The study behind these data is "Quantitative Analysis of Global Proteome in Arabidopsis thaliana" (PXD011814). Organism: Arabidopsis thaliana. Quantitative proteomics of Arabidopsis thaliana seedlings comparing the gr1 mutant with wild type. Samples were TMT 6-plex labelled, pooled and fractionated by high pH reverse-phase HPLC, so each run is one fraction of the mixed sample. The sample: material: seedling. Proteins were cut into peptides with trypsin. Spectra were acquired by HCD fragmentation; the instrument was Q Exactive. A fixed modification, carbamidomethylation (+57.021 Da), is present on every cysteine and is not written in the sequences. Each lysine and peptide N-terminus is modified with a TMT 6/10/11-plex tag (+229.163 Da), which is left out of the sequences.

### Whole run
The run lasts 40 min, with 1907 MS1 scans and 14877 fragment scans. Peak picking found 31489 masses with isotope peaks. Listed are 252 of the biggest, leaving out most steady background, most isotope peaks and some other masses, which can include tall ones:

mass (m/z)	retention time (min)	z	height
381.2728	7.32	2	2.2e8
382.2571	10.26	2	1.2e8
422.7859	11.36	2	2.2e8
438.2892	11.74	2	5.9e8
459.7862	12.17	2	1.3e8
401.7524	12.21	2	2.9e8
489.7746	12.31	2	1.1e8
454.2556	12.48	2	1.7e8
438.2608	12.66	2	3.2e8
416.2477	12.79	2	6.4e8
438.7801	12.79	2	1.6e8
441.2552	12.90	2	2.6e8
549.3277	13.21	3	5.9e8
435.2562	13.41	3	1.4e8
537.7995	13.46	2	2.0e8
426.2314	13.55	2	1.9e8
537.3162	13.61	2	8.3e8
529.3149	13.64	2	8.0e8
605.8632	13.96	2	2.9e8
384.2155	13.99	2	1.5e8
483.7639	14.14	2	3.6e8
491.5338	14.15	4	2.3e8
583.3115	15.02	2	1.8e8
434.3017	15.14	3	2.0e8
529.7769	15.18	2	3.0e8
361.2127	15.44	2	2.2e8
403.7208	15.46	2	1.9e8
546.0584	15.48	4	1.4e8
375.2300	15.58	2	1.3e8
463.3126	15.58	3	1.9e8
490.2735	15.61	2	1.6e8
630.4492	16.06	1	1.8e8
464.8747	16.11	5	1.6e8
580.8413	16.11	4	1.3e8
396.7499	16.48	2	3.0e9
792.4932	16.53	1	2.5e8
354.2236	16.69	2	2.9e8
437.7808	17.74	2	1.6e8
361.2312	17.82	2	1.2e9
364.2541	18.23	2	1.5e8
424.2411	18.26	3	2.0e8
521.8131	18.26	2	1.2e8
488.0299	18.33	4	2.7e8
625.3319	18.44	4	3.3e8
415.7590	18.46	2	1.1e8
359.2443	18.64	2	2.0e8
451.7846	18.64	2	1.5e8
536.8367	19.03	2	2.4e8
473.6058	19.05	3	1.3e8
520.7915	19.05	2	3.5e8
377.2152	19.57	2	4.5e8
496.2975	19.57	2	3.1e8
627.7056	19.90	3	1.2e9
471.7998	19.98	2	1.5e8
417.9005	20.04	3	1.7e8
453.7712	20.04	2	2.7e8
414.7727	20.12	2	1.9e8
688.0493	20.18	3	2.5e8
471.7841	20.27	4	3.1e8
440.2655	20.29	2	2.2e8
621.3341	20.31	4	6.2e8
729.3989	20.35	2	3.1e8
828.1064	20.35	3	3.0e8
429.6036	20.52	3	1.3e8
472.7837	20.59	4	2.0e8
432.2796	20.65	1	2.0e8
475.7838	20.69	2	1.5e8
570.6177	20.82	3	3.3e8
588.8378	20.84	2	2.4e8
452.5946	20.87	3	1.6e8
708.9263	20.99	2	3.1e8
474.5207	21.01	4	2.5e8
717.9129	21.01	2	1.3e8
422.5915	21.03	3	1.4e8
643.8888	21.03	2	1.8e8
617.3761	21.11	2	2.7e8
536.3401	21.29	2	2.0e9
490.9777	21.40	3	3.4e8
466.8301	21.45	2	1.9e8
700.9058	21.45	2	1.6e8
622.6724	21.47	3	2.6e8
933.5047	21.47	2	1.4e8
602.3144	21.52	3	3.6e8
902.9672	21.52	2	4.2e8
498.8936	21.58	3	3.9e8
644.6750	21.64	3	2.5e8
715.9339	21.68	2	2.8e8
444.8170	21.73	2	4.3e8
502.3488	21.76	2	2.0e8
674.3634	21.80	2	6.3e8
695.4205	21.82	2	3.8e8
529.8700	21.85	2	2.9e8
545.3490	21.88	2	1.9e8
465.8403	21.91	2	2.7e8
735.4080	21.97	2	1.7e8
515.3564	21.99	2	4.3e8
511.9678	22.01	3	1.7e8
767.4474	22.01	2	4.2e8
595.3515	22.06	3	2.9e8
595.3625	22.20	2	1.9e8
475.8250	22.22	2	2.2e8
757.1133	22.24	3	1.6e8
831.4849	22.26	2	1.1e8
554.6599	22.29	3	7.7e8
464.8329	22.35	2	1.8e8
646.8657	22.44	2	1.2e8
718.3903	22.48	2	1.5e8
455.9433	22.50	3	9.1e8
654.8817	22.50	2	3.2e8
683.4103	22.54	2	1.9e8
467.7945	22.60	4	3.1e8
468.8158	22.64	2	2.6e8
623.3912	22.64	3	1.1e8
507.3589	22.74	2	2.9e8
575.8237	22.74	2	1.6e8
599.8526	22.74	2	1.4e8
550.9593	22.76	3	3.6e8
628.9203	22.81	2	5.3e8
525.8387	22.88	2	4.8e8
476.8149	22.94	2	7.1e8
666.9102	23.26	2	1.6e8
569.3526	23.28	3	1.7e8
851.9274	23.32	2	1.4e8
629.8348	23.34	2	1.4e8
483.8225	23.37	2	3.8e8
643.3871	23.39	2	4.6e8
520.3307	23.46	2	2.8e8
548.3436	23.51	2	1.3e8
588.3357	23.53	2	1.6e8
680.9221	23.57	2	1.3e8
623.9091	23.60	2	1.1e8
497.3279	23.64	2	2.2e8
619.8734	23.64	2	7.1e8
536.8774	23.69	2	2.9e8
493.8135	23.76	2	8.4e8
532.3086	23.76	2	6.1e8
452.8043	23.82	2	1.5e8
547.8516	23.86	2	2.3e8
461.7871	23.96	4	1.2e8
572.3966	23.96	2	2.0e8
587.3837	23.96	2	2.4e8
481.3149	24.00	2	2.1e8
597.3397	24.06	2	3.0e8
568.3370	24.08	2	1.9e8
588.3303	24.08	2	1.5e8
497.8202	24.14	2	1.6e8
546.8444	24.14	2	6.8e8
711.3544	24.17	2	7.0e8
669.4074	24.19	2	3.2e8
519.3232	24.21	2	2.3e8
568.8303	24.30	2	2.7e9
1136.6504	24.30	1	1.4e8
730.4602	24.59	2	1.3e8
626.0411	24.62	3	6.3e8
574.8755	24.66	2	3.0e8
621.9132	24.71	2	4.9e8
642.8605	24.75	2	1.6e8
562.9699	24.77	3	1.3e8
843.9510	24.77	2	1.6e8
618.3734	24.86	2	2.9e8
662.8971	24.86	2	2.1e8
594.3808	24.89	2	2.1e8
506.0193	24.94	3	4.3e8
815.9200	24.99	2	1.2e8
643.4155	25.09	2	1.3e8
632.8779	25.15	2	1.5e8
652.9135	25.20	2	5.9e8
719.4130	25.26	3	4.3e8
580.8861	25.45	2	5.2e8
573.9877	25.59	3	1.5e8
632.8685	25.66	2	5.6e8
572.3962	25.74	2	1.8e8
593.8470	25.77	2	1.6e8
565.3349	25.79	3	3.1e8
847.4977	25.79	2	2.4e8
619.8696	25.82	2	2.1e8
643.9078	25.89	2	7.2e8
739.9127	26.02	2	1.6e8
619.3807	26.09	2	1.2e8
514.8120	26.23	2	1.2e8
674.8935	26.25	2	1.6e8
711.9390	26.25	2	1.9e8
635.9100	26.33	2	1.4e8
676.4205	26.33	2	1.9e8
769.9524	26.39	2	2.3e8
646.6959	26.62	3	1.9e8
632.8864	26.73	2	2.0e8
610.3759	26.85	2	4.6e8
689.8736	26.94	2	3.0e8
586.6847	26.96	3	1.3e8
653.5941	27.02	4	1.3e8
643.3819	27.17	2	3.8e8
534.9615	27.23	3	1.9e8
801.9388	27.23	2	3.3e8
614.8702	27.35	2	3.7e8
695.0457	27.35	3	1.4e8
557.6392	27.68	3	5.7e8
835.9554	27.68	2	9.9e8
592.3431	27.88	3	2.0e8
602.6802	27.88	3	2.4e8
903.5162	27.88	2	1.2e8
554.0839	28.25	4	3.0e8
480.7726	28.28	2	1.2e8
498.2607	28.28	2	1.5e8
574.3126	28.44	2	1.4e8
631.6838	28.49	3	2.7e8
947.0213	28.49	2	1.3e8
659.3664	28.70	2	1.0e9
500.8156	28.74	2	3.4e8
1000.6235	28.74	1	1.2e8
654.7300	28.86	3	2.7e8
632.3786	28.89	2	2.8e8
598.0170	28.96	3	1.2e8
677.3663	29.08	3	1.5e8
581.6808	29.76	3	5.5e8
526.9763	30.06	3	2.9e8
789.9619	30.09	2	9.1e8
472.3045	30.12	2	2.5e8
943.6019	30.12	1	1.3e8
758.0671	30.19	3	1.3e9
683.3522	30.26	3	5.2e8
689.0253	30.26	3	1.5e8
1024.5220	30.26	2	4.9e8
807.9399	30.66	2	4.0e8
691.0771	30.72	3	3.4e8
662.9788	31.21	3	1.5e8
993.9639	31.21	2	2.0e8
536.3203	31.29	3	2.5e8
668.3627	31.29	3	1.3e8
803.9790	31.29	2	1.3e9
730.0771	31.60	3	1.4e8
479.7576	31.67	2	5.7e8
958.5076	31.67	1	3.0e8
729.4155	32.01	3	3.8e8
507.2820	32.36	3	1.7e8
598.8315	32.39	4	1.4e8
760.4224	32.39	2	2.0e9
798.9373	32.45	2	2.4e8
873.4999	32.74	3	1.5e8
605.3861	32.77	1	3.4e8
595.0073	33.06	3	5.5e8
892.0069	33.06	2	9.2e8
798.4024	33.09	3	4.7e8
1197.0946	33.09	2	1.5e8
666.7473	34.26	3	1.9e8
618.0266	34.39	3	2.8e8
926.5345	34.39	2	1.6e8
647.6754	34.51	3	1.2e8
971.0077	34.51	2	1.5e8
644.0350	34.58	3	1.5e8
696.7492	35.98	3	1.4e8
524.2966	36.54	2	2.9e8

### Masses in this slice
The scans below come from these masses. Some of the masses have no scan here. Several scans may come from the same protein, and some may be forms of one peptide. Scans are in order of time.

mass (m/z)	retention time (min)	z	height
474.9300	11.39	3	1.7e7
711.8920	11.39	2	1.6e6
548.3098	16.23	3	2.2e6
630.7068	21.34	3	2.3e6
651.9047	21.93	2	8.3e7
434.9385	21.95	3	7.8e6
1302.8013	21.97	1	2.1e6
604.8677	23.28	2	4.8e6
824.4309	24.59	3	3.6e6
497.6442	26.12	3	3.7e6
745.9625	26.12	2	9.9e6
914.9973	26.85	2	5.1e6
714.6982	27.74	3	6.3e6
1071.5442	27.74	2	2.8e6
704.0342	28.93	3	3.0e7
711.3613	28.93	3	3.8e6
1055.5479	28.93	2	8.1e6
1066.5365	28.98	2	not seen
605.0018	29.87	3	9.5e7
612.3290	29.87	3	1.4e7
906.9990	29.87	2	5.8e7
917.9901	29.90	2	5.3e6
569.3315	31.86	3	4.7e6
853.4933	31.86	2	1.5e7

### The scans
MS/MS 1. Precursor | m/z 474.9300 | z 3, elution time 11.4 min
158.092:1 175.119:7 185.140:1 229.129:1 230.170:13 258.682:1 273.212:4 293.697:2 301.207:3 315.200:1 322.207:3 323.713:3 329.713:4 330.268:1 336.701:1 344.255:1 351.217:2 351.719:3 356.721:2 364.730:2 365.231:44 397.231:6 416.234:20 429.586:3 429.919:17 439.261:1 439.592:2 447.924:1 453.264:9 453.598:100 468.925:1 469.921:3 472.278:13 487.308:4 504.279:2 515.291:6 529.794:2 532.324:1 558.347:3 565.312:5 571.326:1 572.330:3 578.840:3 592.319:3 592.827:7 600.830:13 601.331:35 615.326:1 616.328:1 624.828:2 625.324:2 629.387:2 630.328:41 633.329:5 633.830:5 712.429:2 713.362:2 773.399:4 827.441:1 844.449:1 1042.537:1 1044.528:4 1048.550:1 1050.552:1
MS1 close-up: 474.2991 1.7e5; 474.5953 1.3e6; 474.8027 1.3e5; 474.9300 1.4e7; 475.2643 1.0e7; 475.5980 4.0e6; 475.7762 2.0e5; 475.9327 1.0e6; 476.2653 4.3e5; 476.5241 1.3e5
Peptide call: ADVDM(+15.99)NKR (secure, 98%)
From: Small ribosomal subunit protein uS13z/uS13y/uS13x (RPS18A, P34788)
Fragment matches: 158.09 = y1-NH3+; 175.12 = y1+; 230.17 = tag ion; 273.21 = a1+; 301.21 = b1+; 315.20 = y3-NH3++; 323.71 = y3++; 365.23 = y4-CH4SO++; 397.23 = y4++; 416.23 = b2+; 453.60 = precursor-CH4SO+++; 468.93 = precursor-H2O+++; 472.28 = y6-CH4SO++; 487.31 = a3+; 504.28 = y6++; 616.33 = b7-NH3++; 629.39 = y3-NH3+; 630.33 = b4+; 713.36 = b5-CH4SO+

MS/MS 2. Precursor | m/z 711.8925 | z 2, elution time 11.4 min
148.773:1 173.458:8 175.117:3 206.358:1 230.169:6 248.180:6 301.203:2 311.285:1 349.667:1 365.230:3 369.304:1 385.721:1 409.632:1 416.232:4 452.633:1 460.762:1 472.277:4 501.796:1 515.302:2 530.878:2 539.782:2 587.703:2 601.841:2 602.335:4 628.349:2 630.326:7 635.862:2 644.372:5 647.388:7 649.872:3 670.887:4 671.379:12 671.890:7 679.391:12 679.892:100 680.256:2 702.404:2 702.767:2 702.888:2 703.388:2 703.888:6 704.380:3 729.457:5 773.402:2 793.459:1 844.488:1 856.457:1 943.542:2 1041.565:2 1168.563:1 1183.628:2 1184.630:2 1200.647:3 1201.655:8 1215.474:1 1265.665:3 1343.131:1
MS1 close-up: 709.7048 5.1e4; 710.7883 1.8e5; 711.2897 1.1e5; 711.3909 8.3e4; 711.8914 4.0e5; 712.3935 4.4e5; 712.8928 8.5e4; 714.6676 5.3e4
The same neutral mass as scan 1, in a different charge state and at about the same time. Recurring here: that scan's b1+, b2+, b4+ and y1+.
Peptide call: ADVDM(+15.99)NKR (probable, 90%)
From: Small ribosomal subunit protein uS13z/uS13y/uS13x (RPS18A, P34788)
Fragment matches: 175.12 = y1+; 230.17 = tag ion; 301.20 = b1+; 416.23 = b2+; 515.30 = b3+; 602.34 = a4+; 630.33 = b4+; 679.89 = precursor-CH4SO++; 702.89 = precursor-H2O++; 703.39 = precursor-NH3++; 729.46 = y4-CH4SO+; 793.46 = y4+; 943.54 = y6-CH4SO+

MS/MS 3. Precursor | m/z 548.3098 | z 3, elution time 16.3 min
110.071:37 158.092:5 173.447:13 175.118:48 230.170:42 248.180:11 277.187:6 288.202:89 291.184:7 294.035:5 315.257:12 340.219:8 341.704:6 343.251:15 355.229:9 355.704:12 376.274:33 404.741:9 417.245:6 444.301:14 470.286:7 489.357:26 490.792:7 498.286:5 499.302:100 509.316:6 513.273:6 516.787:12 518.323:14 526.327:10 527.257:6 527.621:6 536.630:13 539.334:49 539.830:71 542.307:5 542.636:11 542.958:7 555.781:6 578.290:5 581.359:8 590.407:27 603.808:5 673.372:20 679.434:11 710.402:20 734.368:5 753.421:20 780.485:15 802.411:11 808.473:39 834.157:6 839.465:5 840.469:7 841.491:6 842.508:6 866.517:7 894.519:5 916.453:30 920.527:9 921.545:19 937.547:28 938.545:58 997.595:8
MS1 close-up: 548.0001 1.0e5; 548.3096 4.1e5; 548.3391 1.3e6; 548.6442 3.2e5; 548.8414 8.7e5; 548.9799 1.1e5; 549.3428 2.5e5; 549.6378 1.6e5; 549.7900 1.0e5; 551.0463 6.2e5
Peptide call: LSQDENHTIK (secure, 99%)
From: Serine--glyoxylate aminotransferase (AGT1, Q56YA5)
Fragment matches: 110.07 = imm(H); 230.17 = tag ion; 315.26 = a1+; 343.25 = b1+; 355.23 = y4-H2O++; 376.27 = y1+; 489.36 = y2+; 527.26 = b7++; 542.31 = precursor-H2O+++; 542.64 = precursor-NH3+++; 590.41 = y3+; 673.37 = b4+; 802.41 = b5+; 916.45 = b6+

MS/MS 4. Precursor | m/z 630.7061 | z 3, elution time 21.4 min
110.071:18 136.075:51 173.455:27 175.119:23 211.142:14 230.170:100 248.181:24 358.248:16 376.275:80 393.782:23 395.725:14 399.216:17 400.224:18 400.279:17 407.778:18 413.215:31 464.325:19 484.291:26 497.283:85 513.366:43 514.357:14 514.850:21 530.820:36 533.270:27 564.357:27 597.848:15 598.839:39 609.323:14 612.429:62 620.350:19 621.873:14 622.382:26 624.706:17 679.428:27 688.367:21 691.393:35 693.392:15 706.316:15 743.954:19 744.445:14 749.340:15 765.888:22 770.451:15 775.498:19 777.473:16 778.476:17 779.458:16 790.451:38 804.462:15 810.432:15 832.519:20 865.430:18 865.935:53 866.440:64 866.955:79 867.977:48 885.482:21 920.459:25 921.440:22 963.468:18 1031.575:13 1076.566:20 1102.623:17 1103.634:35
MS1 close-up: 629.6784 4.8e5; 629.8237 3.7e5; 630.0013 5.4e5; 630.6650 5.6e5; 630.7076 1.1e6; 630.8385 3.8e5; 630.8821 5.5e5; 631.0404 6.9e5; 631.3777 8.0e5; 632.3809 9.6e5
Peptide call: KQVLTLTDEAASR (secure, 99%)
From: Iron-sulfur assembly protein IscA-like 1, mitochondrial (At2g16710, Q8LBM4)
Fragment matches: 175.12 = y1+; 230.17 = tag ion; 358.25 = b2++; 407.78 = b3++; 464.33 = b4++; 514.85 = b5++; 533.27 = y5+; 624.71 = precursor-H2O+++; 679.43 = b8++; 743.95 = b9++; 749.34 = y7+; 770.45 = b10-H2O++; 779.46 = b10++; 963.47 = y9+; 1076.57 = y10+

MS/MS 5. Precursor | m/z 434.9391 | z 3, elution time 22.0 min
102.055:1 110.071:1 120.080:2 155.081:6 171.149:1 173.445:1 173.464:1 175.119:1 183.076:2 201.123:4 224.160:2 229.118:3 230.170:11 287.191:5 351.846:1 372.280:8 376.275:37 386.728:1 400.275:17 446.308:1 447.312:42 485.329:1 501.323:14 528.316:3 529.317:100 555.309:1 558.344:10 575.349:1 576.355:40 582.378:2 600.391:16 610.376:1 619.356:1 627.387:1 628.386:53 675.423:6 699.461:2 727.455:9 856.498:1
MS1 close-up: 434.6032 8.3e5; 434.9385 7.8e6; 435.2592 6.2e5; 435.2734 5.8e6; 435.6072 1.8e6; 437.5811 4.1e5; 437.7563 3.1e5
Peptide call: GIEVVEAK (secure, 99%)
From: hypothetical protein (AN1_LOCUS9423, A0A5S9X2M9)
Fragment matches: 102.06 = imm(E); 201.12 = int. EV-CO; 224.16 = y2++; 229.12 = int. EV; 230.17 = tag ion; 287.19 = b1+; 372.28 = a2+; 376.28 = y1+; 400.28 = b2+; 447.31 = y2+; 501.32 = a3+; 529.32 = b3+; 558.34 = y3-H2O+; 576.36 = y3+; 600.39 = a4+; 610.38 = b4-H2O+; 628.39 = b4+; 675.42 = y4+; 699.46 = a5+; 727.46 = b5+; 856.50 = b6+

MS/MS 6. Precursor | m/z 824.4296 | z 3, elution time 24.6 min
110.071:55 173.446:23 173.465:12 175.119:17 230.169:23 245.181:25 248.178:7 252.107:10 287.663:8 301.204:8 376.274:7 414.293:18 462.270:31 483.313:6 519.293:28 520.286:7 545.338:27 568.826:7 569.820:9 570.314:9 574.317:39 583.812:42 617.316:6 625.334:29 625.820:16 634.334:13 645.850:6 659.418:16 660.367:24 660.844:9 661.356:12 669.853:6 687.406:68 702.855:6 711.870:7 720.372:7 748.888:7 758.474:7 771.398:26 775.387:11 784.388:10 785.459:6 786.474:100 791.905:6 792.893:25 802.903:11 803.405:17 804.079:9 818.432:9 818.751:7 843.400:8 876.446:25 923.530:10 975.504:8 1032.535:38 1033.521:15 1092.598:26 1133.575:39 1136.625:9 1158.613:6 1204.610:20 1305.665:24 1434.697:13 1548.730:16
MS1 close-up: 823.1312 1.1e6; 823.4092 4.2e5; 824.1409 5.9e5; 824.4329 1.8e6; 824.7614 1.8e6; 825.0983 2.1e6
Peptide call: AICIVHNETATGVTN(+0.98)DISAVR (secure, 99%)
From: Serine--glyoxylate aminotransferase (AGT1, Q56YA5)
Fragment matches: 110.07 = imm(H); 175.12 = y1+; 230.17 = tag ion; 252.11 = int. HN; 301.20 = b1+; 414.29 = b2+; 462.27 = b6++; 519.29 = b7++; 545.34 = y5+; 574.32 = b3+; 583.81 = b8++; 625.33 = b9-H2O++; 625.82 = b9-NH3++; 634.33 = b9++; 660.37 = y6+; 660.84 = b10-H2O++; 669.85 = b10++; 687.41 = b4+; 711.87 = b11-NH3++; 720.37 = b11++; 748.89 = b12++; 758.47 = a5+; 775.39 = y7+; 786.47 = b5+; 818.43 = precursor-H2O+++; 818.75 = precursor-NH3+++; 843.40 = y16++; 876.45 = y8+; 923.53 = b6+; 975.50 = y9+; 1032.54 = y10+; 1133.58 = y11+; 1204.61 = y12+; 1305.67 = y13+; 1434.70 = y14+; 1548.73 = y15+

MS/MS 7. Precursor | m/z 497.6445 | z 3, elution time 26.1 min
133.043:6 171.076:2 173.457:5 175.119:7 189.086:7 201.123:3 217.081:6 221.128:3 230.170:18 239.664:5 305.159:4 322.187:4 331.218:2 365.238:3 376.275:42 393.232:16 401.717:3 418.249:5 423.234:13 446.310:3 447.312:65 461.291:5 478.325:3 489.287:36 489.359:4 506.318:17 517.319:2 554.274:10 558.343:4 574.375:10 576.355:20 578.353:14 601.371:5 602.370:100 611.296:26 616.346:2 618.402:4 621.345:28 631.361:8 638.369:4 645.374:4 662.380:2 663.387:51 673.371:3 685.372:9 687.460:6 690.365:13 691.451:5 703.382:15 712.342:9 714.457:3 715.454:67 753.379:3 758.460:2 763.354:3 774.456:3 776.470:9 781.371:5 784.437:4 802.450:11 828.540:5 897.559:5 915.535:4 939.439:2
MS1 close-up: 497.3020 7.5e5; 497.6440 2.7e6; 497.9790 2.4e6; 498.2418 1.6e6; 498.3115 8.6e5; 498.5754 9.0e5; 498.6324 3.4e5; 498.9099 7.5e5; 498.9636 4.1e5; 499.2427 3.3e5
Peptide call: TSALLLSEAK (uncertain, 50%) / TSAILLSEAK (uncertain, 50%)
These differ only by I and L, which have the same mass.
From: hypothetical protein (AT9943_LOCUS3190, A0A7G2DVQ6)
Fragment matches for the leading candidate: 189.09 = int. SE-CO; 201.12 = int. LS; 217.08 = int. SE; 230.17 = tag ion; 331.22 = b1+; 376.28 = y1+; 418.25 = b2+; 447.31 = y2+; 461.29 = a3+; 489.29 = b3+; 558.34 = y3-H2O+; 574.38 = a4+; 576.36 = y3+; 602.37 = b4+; 645.37 = y4-H2O+; 663.39 = y4+; 687.46 = a5+; 715.45 = b5+; 758.46 = y5-H2O+; 776.47 = y5+; 828.54 = b6+; 897.56 = b7-H2O+

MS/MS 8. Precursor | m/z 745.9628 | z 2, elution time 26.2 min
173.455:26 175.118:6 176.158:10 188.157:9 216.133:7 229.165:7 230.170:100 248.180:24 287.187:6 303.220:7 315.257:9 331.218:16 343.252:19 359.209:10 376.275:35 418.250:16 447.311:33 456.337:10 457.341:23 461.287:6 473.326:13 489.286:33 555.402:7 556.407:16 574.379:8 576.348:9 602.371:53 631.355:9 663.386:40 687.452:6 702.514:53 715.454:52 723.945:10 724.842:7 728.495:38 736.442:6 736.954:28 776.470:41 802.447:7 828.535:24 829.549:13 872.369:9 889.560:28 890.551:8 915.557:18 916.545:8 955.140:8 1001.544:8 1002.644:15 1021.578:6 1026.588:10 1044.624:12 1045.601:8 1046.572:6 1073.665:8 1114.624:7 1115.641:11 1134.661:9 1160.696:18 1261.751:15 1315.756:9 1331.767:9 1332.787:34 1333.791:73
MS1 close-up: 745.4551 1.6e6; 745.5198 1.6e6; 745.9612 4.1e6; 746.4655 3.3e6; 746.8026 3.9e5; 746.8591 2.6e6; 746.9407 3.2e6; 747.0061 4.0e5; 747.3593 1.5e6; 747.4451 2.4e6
Peptide call: TSALLLSEAK (uncertain, 50%) / TSAILLSEAK (uncertain, 50%)
These differ only by I and L, which have the same mass.
From: hypothetical protein (AT9943_LOCUS3190, A0A7G2DVQ6)
Fragment matches for the leading candidate: 230.17 = tag ion; 303.22 = a1+; 331.22 = b1+; 376.28 = y1+; 418.25 = b2+; 447.31 = y2+; 461.29 = a3+; 489.29 = b3+; 574.38 = a4+; 576.35 = y3+; 602.37 = b4+; 663.39 = y4+; 715.45 = b5+; 736.95 = precursor-H2O++; 776.47 = y5+; 828.54 = b6+; 889.56 = y6+; 915.56 = b7+; 1002.64 = y7+; 1026.59 = b8-H2O+; 1044.62 = b8+; 1073.67 = y8+; 1115.64 = b9+; 1160.70 = y9+

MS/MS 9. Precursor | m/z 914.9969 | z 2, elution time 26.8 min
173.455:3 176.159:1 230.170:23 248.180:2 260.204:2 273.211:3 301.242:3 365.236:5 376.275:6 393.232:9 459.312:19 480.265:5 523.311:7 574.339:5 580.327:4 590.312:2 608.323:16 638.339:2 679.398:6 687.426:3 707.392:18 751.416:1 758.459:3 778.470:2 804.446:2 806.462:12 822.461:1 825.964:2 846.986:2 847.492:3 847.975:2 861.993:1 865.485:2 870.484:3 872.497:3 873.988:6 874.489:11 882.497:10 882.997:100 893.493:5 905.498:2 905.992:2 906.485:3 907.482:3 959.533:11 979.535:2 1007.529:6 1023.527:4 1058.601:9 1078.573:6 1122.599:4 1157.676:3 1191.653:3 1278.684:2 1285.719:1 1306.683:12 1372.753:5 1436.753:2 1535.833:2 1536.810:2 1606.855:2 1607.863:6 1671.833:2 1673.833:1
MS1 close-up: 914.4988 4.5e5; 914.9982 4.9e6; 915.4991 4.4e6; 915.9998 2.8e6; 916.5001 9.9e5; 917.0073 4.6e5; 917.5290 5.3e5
Peptide call: YSQVVSNALDM(+15.99)K (secure, 99%)
From: Small ribosomal subunit protein uS13z/uS13y/uS13x (RPS18A, P34788)
Fragment matches: 230.17 = tag ion; 365.24 = a1+; 376.28 = y1+; 393.23 = b1+; 459.31 = y2-CH4SO+; 480.27 = b2+; 523.31 = y2+; 574.34 = y3-CH4SO+; 580.33 = a3+; 590.31 = b3-H2O+; 608.32 = b3+; 638.34 = y3+; 679.40 = a4+; 687.43 = y4-CH4SO+; 707.39 = b4+; 751.42 = y4+; 758.46 = y5-CH4SO+; 804.45 = y5-H2O+; 806.46 = b5+; 822.46 = y5+; 872.50 = y6-CH4SO+; 883.00 = precursor-CH4SO++; 893.49 = b6+; 905.99 = precursor-H2O++; 906.49 = precursor-NH3++; 959.53 = y7-CH4SO+; 979.54 = a7+; 1007.53 = b7+; 1023.53 = y7+; 1058.60 = y8-CH4SO+; 1078.57 = b8+; 1122.60 = y8+; 1157.68 = y9-CH4SO+; 1191.65 = b9+; 1278.68 = a10+; 1306.68 = b10+; 1372.75 = y11-CH4SO+; 1436.75 = y11+

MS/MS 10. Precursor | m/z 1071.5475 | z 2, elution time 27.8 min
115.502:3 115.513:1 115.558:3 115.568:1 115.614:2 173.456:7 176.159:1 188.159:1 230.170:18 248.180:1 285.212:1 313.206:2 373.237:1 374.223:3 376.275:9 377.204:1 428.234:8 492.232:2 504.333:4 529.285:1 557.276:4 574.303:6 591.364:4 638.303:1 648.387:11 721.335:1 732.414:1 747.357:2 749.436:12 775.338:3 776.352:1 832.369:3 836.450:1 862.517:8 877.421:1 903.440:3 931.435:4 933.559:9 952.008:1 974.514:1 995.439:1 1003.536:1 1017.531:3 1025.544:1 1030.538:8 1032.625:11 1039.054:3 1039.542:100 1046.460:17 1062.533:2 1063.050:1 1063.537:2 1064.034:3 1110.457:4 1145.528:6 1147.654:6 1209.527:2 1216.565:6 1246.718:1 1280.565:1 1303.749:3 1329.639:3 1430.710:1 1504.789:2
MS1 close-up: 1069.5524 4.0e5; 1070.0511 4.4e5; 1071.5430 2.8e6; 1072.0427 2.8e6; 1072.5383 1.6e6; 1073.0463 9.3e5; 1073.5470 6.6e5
Peptide call: M(+15.99)DEW(+31.99)GVDVALTGSQK (probable, 90%)
From: Serine--glyoxylate aminotransferase (AGT1, Q56YA5)
Fragment matches: 230.17 = tag ion; 376.28 = y1+; 377.20 = b1+; 428.23 = b2-CH4SO+; 492.23 = b2+; 504.33 = y2+; 557.28 = b3-CH4SO+; 591.36 = y3+; 648.39 = y4+; 732.41 = y5-NH3+; 749.44 = y5+; 832.37 = b5-CH4SO+; 862.52 = y6+; 931.44 = b6-CH4SO+; 933.56 = y7+; 995.44 = b6+; 1032.63 = y8+; 1039.54 = precursor-CH4SO++; 1046.46 = b7-CH4SO+; 1062.53 = precursor-H2O++; 1110.46 = b7+; 1145.53 = b8-CH4SO+; 1147.65 = y9+; 1209.53 = b8+; 1216.57 = b9-CH4SO+; 1246.72 = y10+; 1280.57 = b9+; 1303.75 = y11+; 1504.79 = y12-NH3+

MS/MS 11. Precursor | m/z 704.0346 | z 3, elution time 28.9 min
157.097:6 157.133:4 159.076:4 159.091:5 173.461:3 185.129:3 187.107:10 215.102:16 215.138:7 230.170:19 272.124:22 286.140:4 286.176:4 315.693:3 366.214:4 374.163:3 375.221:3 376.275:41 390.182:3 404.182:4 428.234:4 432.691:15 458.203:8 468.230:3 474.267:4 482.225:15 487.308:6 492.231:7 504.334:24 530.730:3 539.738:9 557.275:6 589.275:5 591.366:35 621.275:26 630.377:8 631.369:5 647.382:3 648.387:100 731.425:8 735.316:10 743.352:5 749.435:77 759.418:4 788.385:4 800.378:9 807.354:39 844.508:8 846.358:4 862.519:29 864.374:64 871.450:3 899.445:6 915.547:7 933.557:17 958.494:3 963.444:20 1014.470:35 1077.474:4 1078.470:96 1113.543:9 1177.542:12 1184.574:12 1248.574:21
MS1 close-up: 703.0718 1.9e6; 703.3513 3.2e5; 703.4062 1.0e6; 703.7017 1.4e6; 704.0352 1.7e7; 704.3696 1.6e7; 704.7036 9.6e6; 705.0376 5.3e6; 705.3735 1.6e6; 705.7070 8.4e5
Relative to scan 10, the neutral mass is about 32.00 Da lighter. Recurring here: that scan's b2+, y1+, y2+, y3+, y4+, y5+, y6+ and y7+. Moved by the same mass: scan 10's b6+ to 963.44, b7+ to 1078.47, b8+ to 1177.54, b9+ to 1248.57.
Peptide call: M(+15.99)DEWGVDVALTGSQK (secure, 99%)
From: Serine--glyoxylate aminotransferase (AGT1, Q56YA5)
Fragment matches: 157.10 = int. GV; 157.13 = int. AL-CO; 159.08 = int. TG; 159.09 = imm(W); 185.13 = int. AL; 187.11 = int. VD-CO; 215.10 = int. VD; 215.14 = int. LT; 230.17 = tag ion; 272.12 = int. GVD; 286.14 = int. DVA; 286.18 = int. ALT; 315.69 = y4-H2O++; 366.21 = y5-H2O++; 375.22 = y5++; 376.28 = y1+; 428.23 = b2-CH4SO+; 458.20 = int. WGVD; 487.31 = y2-NH3+; 492.23 = b2+; 504.33 = y2+; 557.28 = b3-CH4SO+; 591.37 = y3+; 621.28 = b3+; 630.38 = y4-H2O+; 648.39 = y4+; 731.43 = y5-H2O+; 743.35 = b4-CH4SO+; 749.44 = y5+; 800.38 = b5-CH4SO+; 807.35 = b4+; 844.51 = y6-H2O+; 846.36 = b5-H2O+; 862.52 = y6+; 864.37 = b5+; 899.45 = b6-CH4SO+; 915.55 = y7-H2O+; 933.56 = y7+; 963.44 = b6+; 1014.47 = b7-CH4SO+; 1078.47 = b7+; 1113.54 = b8-CH4SO+; 1177.54 = b8+; 1184.57 = b9-CH4SO+; 1248.57 = b9+

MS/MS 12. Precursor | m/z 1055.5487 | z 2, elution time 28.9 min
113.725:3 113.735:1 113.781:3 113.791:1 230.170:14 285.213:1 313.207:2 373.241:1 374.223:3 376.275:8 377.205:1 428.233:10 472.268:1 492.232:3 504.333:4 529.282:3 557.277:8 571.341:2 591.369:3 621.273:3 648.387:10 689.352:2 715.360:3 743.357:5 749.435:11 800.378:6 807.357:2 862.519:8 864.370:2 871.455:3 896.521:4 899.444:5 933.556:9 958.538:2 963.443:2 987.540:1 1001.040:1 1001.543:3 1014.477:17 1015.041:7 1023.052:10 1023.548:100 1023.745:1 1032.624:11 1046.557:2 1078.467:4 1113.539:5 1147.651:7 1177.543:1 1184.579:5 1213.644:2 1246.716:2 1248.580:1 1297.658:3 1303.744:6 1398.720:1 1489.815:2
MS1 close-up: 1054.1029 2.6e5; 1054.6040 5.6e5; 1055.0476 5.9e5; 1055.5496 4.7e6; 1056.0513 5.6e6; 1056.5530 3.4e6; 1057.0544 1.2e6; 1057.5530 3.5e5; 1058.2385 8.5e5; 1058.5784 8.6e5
The same neutral mass as scan 11, in a different charge state and at about the same time. Recurring here: that scan's b9+, y1+, y2+, y3+, y4+, y5+, y6+ and y7+.
Peptide call: M(+15.99)DEWGVDVALTGSQK (secure, 99%)
From: Serine--glyoxylate aminotransferase (AGT1, Q56YA5)
Fragment matches: 230.17 = tag ion; 376.28 = y1+; 377.21 = b1+; 428.23 = b2-CH4SO+; 492.23 = b2+; 504.33 = y2+; 557.28 = b3-CH4SO+; 591.37 = y3+; 621.27 = b3+; 648.39 = y4+; 743.36 = b4-CH4SO+; 749.44 = y5+; 800.38 = b5-CH4SO+; 807.36 = b4+; 862.52 = y6+; 864.37 = b5+; 899.44 = b6-CH4SO+; 933.56 = y7+; 963.44 = b6+; 1014.48 = b7-CH4SO+; 1023.55 = precursor-CH4SO++; 1032.62 = y8+; 1078.47 = b7+; 1113.54 = b8-CH4SO+; 1147.65 = y9+; 1177.54 = b8+; 1184.58 = b9-CH4SO+; 1246.72 = y10+; 1248.58 = b9+; 1297.66 = b10-CH4SO+; 1303.74 = y11+; 1489.82 = y12+

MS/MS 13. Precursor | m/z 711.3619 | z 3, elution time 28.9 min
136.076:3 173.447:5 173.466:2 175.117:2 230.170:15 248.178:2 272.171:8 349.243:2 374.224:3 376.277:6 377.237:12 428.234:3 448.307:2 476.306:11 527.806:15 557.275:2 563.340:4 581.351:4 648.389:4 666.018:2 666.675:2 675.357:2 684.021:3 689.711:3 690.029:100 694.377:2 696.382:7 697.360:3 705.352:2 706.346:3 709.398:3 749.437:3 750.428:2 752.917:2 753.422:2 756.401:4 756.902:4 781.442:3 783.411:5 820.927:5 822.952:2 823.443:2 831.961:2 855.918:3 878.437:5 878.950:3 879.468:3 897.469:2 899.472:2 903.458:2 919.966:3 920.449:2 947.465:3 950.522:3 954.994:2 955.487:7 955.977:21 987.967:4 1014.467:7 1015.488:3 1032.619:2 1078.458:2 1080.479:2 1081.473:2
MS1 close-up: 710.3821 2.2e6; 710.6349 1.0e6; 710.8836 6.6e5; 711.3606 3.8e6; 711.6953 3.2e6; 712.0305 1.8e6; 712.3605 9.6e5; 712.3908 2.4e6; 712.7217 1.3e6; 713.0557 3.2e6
Peptide call: M(+15.99)DEWGVDVALTGSQK, carrying a sodium ion in place of a proton (+21.982 Da) at an undetermined site (uncertain, 40%)
From: Serine--glyoxylate aminotransferase (AGT1, Q56YA5), if the peptide is right
Fragment matches: 230.17 = tag ion; 376.28 = y1+; 428.23 = b2-CH4SO+; 557.28 = b3-CH4SO+; 648.39 = y4+; 690.03 = precursor-CH4SO+++; 705.35 = precursor-H2O+++; 749.44 = y5+; 756.40 = y12++; 756.90 = y12++ 13C; 820.93 = y13++; 878.44 = y14++; 1032.62 = y8+

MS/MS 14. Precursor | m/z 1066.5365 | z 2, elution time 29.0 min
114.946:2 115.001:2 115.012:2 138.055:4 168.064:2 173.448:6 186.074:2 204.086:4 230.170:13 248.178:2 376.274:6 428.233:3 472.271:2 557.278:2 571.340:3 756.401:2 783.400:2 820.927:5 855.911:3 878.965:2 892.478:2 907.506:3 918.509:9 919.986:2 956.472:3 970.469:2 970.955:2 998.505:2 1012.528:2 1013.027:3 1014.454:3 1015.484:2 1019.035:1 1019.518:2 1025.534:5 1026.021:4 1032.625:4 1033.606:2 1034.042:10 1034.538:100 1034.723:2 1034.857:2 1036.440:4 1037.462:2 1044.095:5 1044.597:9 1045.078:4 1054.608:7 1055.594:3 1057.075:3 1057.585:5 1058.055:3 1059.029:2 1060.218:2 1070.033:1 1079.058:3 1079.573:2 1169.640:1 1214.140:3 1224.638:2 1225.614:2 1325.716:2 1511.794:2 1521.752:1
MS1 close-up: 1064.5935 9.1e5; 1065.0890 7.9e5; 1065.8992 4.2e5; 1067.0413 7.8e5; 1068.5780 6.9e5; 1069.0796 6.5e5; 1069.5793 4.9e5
Peptide call: M(+15.99)DEWGVDVALTGSQK and a sodium ion in place of a proton (+21.982 Da), position not fixed by the fragments (uncertain, 40%)
From: Serine--glyoxylate aminotransferase (AGT1, Q56YA5), if the peptide is right
Fragment matches: 230.17 = tag ion; 376.27 = y1+; 428.23 = b2-CH4SO+; 557.28 = b3-CH4SO+; 756.40 = y12++; 820.93 = y13++; 1032.63 = y8+; 1034.54 = precursor-CH4SO++; 1169.64 = y9+; 1325.72 = y11+; 1511.79 = y12+

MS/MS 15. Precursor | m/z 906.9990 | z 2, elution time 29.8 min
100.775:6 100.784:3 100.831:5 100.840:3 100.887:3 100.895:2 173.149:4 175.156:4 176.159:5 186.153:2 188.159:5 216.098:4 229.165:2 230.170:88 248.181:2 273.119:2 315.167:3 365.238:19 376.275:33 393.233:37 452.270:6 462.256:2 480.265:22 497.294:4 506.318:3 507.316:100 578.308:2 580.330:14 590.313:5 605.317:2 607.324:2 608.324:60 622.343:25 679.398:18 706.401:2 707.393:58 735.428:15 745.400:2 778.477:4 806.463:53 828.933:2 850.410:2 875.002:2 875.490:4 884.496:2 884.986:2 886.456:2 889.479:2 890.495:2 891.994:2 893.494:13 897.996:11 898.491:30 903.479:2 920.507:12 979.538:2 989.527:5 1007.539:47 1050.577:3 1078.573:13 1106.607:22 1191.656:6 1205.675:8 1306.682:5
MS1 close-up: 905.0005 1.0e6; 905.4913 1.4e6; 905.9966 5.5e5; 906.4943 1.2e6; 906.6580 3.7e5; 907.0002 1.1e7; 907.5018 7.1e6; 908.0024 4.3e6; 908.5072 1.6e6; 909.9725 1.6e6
Against scan 9, the neutral mass is about 16.00 Da lighter. Recurring here: that scan's b4+, b5+, b6+, b7+, b8+, b9+, b10+ and y1+. Shifted by that mass: scan 9's y2+ to 507.32, y3+ to 622.34, y4+ to 735.43, y8+ to 1106.61.
Peptide call: YSQVVSNALDMK (secure, 99%)
From: Small ribosomal subunit protein uS13z/uS13y/uS13x (RPS18A, P34788)
Fragment matches: 216.10 = int. SQ; 230.17 = tag ion; 273.12 = int. SNA; 315.17 = int. SQV; 365.24 = a1+; 376.28 = y1+; 393.23 = b1+; 452.27 = a2+; 462.26 = b2-H2O+; 480.27 = b2+; 507.32 = y2+; 580.33 = a3+; 590.31 = b3-H2O+; 605.32 = y3-NH3+; 608.32 = b3+; 622.34 = y3+; 679.40 = a4+; 707.39 = b4+; 735.43 = y4+; 806.46 = b5+; 875.49 = b6-H2O+; 893.49 = b6+; 898.00 = precursor-H2O++; 898.49 = precursor-NH3++; 903.48 = y6-NH3+; 920.51 = y6+; 979.54 = a7+; 989.53 = b7-H2O+; 1007.54 = b7+; 1050.58 = a8+; 1078.57 = b8+; 1106.61 = y8+; 1191.66 = b9+; 1205.68 = y9+; 1306.68 = b10+

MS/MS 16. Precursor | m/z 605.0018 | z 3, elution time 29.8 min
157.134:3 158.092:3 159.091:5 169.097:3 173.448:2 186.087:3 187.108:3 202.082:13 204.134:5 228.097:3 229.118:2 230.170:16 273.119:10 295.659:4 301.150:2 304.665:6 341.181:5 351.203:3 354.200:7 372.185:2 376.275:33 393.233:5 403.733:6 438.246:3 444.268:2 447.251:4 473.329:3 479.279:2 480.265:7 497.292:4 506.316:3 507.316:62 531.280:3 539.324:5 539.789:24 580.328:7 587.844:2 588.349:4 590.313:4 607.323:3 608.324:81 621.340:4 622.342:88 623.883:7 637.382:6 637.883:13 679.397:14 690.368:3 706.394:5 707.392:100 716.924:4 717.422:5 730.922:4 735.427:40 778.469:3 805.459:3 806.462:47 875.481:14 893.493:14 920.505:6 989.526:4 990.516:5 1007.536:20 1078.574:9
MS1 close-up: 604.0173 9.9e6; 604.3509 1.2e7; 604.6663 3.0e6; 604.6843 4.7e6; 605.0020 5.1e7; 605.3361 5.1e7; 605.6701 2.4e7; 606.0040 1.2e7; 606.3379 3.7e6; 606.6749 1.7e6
The same neutral mass as scan 15, in a different charge state and at about the same time. Recurring here: that scan's b6+, b7+, b8+, y1+, y2+, y3+, y4+ and y6+.
Peptide call: YSQVVSNALDMK (secure, 99%)
From: Small ribosomal subunit protein uS13z/uS13y/uS13x (RPS18A, P34788)
Fragment matches: 158.09 = int. NA-CO; 169.10 = int. VS-H2O; 186.09 = int. NA; 187.11 = int. VS; 202.08 = int. SN; 229.12 = int. LD; 230.17 = tag ion; 273.12 = int. SNA; 301.15 = int. VSN; 372.19 = int. VSNA; 376.28 = y1+; 393.23 = b1+; 403.73 = y5++; 480.27 = b2+; 507.32 = y2+; 580.33 = a3+; 590.31 = b3-H2O+; 608.32 = b3+; 622.34 = y3+; 679.40 = a4+; 690.37 = b4-NH3+; 707.39 = b4+; 717.42 = y4-H2O+; 735.43 = y4+; 778.47 = a5+; 806.46 = b5+; 875.48 = b6-H2O+; 893.49 = b6+; 920.51 = y6+; 989.53 = b7-H2O+; 990.52 = b7-NH3+; 1007.54 = b7+; 1078.57 = b8+

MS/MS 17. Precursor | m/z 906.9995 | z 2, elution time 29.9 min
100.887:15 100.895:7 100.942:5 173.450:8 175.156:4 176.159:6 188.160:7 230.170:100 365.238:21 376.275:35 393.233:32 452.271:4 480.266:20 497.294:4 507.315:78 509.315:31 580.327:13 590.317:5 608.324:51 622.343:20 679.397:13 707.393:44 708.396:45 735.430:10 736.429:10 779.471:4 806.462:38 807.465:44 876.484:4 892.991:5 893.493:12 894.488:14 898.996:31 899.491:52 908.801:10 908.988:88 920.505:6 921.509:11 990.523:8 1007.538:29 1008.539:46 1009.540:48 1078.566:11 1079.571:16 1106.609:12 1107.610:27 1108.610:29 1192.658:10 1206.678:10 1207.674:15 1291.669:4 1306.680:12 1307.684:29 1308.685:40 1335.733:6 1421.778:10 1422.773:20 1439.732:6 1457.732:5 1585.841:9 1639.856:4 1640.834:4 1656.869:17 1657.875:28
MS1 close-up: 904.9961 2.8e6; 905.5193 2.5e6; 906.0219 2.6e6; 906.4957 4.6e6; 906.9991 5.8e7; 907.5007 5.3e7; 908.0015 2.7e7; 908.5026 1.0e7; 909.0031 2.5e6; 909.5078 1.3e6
The same neutral mass as scan 16, in a different charge state and at about the same time. The peaks in common include scan 16's b6+, b7+, b8+, y1+, y2+, y3+, y4+ and y6+.
Peptide call: YSQVVSNALDMK (secure, 99%)
From: Small ribosomal subunit protein uS13z/uS13y/uS13x (RPS18A, P34788)
Fragment matches: 230.17 = tag ion; 365.24 = a1+; 376.28 = y1+; 393.23 = b1+; 452.27 = a2+; 480.27 = b2+; 507.32 = y2+; 580.33 = a3+; 590.32 = b3-H2O+; 608.32 = b3+; 622.34 = y3+; 679.40 = a4+; 707.39 = b4+; 735.43 = y4+; 806.46 = b5+; 893.49 = b6+; 920.51 = y6+; 1007.54 = b7+; 1078.57 = b8+; 1106.61 = y8+; 1306.68 = b10+

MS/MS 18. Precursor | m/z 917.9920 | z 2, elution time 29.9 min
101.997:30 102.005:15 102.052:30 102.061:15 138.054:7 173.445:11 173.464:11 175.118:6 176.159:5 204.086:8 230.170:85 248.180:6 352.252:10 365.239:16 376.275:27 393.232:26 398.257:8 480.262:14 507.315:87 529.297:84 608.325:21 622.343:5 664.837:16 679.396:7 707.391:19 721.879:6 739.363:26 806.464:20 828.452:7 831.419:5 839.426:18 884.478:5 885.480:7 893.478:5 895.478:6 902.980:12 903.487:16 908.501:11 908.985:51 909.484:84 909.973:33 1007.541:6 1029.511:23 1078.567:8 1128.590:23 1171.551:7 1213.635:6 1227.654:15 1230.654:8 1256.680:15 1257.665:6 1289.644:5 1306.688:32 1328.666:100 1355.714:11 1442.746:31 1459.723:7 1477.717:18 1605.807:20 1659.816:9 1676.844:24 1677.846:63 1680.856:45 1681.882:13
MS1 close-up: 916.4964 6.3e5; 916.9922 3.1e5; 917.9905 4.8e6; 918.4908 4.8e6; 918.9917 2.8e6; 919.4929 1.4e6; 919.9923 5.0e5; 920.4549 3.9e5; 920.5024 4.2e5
Peptide call: no confident match

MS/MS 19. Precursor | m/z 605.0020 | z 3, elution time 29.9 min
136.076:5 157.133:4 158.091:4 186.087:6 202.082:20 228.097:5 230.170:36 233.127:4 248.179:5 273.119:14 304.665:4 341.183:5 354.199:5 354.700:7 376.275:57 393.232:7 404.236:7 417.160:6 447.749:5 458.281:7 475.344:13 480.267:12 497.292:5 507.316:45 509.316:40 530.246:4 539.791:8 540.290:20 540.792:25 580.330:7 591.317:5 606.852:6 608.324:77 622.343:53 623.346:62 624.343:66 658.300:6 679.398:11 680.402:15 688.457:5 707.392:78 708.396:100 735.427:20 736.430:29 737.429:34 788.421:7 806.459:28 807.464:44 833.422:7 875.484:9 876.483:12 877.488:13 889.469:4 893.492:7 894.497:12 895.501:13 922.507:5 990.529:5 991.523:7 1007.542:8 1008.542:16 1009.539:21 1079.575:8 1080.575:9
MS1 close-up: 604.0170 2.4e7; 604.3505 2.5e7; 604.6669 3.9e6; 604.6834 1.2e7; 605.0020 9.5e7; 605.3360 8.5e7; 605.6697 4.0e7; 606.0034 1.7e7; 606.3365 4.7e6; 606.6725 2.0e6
The same neutral mass as scan 17, at another charge and at about the same time. Shared peaks include that scan's b4+, b5+, b6+, b7+, y1+, y2+, y3+ and y4+.
Peptide call: YSQVVSNALDMK (secure, 99%)
From: Small ribosomal subunit protein uS13z/uS13y/uS13x (RPS18A, P34788)
Fragment matches: 136.08 = imm(Y); 230.17 = tag ion; 273.12 = int. SNA; 376.28 = y1+; 393.23 = b1+; 480.27 = b2+; 507.32 = y2+; 580.33 = a3+; 608.32 = b3+; 622.34 = y3+; 679.40 = a4+; 707.39 = b4+; 735.43 = y4+; 806.46 = b5+; 875.48 = b6-H2O+; 893.49 = b6+; 1007.54 = b7+

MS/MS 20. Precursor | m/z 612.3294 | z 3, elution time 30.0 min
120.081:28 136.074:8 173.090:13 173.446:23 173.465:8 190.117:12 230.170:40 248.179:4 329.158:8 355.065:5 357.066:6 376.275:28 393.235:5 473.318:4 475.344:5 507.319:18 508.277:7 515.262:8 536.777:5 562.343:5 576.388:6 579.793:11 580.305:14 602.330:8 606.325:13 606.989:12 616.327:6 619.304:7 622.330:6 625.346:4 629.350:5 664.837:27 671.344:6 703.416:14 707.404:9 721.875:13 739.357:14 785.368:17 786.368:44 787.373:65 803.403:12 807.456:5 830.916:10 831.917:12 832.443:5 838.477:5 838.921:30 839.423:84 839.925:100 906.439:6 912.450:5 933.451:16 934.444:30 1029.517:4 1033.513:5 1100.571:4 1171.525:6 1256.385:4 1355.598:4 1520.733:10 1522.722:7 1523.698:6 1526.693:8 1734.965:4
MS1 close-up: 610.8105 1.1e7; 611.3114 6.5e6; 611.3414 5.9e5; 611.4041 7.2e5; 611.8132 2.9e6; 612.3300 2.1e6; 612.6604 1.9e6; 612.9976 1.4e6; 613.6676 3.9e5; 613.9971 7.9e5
Peptide call: YSQVVSNALDMK with a sodium ion in place of a proton (+21.982 Da); the site is not settled (uncertain, 40%)
From: Small ribosomal subunit protein uS13z/uS13y/uS13x (RPS18A, P34788), if the peptide is right
Fragment matches: 136.07 = imm(Y); 230.17 = tag ion; 376.28 = y1+; 393.24 = b1+; 507.32 = y2+; 515.26 = y7++; 606.33 = precursor-H2O+++; 707.40 = b4+; 721.88 = y11++; 1029.52 = y7+

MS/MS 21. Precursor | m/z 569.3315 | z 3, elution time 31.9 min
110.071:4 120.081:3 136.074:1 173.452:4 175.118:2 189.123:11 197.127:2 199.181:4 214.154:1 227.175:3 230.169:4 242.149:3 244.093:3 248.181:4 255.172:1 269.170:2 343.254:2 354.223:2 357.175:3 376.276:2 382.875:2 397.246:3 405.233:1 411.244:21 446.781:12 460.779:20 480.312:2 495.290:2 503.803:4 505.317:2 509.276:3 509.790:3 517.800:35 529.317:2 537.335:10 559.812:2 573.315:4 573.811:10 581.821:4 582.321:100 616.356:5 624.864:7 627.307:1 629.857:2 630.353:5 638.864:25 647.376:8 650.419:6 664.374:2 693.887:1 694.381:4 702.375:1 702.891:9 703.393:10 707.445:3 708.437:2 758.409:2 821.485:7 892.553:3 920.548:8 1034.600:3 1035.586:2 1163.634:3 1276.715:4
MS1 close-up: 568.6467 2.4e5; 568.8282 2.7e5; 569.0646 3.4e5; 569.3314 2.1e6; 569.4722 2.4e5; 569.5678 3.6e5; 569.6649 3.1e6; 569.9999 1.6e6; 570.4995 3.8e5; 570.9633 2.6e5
Peptide call: IGHLGNVNELQLLG (secure, 99%)
From: Serine--glyoxylate aminotransferase (AGT1, Q56YA5)
Fragment matches: 110.07 = imm(H); 189.12 = y2+; 199.18 = int. LL-CO; 214.15 = int. LQ-CO; 227.18 = int. LL; 230.17 = tag ion; 242.15 = int. LQ; 244.09 = int. NE; 269.17 = b3++; 343.25 = b1+; 354.22 = b5++; 357.18 = int. NEL; 411.24 = b6++; 460.78 = b7++; 517.80 = b8++; 537.34 = b3+; 573.32 = b9-H2O++; 573.81 = b9-NH3++; 582.32 = b9++; 629.86 = b10-H2O++; 630.35 = b10-NH3++; 638.86 = b10++; 650.42 = b4+; 693.89 = b11-H2O++; 694.38 = b11-NH3++; 702.89 = b11++; 703.39 = b11++ 13C; 707.45 = b5+; 821.49 = b6+; 892.55 = a7+; 920.55 = b7+; 1034.60 = b8+; 1163.63 = b9+; 1276.72 = b10+

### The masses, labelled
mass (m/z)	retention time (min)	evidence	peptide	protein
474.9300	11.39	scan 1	ADVDM(+15.99)NKR	RPS18A
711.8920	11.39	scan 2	ADVDM(+15.99)NKR	RPS18A
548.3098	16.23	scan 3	LSQDENHTIK	AGT1
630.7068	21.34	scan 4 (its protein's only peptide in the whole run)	KQVLTLTDEAASR	At2g16710 (rests on one peptide)
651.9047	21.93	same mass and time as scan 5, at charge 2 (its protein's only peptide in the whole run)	GIEVVEAK	hypothetical protein (A0A5S9X2M9) (rests on one peptide)
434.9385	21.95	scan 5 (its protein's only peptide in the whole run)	GIEVVEAK	hypothetical protein (A0A5S9X2M9) (rests on one peptide)
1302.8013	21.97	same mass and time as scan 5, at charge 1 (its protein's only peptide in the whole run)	GIEVVEAK	hypothetical protein (A0A5S9X2M9) (rests on one peptide)
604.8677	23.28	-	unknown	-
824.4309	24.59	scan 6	AICIVHNETATGVTN(+0.98)DISAVR	AGT1
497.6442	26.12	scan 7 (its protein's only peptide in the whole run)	TSALLLSEAK (I or L uncertain)	hypothetical protein (A0A7G2DVQ6) (rests on one peptide)
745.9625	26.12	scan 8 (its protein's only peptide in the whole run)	TSALLLSEAK (I or L uncertain)	hypothetical protein (A0A7G2DVQ6) (rests on one peptide)
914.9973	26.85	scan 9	YSQVVSNALDM(+15.99)K	RPS18A
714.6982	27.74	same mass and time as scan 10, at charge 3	M(+15.99)DEW(+31.99)GVDVALTGSQK	AGT1
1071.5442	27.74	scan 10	M(+15.99)DEW(+31.99)GVDVALTGSQK	AGT1
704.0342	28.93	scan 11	M(+15.99)DEWGVDVALTGSQK	AGT1
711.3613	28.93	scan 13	M(+15.99)DEWGVDVALTGSQK with a sodium ion in place of a proton (+21.982 Da); the site is not settled (only a guess)	AGT1, if the peptide is right
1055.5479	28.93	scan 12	M(+15.99)DEWGVDVALTGSQK	AGT1
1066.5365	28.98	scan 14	M(+15.99)DEWGVDVALTGSQK with a sodium ion in place of a proton (+21.982 Da); the site is not settled (only a guess)	AGT1, if the peptide is right
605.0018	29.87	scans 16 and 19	YSQVVSNALDMK	RPS18A
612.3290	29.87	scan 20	YSQVVSNALDMK with a sodium ion in place of a proton (+21.982 Da) (unlocalised) (only a guess)	RPS18A, if the peptide is right
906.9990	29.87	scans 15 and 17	YSQVVSNALDMK	RPS18A
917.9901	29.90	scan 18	unknown	-
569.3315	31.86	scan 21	IGHLGNVNELQLLG	AGT1
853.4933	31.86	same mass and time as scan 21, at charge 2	IGHLGNVNELQLLG	AGT1

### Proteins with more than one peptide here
- Scans 1, 2, 9, 15, 16, 17 and 19: 2 peptides of Small ribosomal subunit protein uS13z/uS13y/uS13x (RPS18A, P34788). These scans cover residues 48-55 and 95-106 of its 152 residues. Scan 20 may belong here too.
- Scans 3, 6, 10, 11, 12 and 21: 4 peptides of Serine--glyoxylate aminotransferase (AGT1, Q56YA5). These scans cover residues 130-160, 187-201 and 348-361 of its 401 residues. Scans 13 and 14 may belong here too.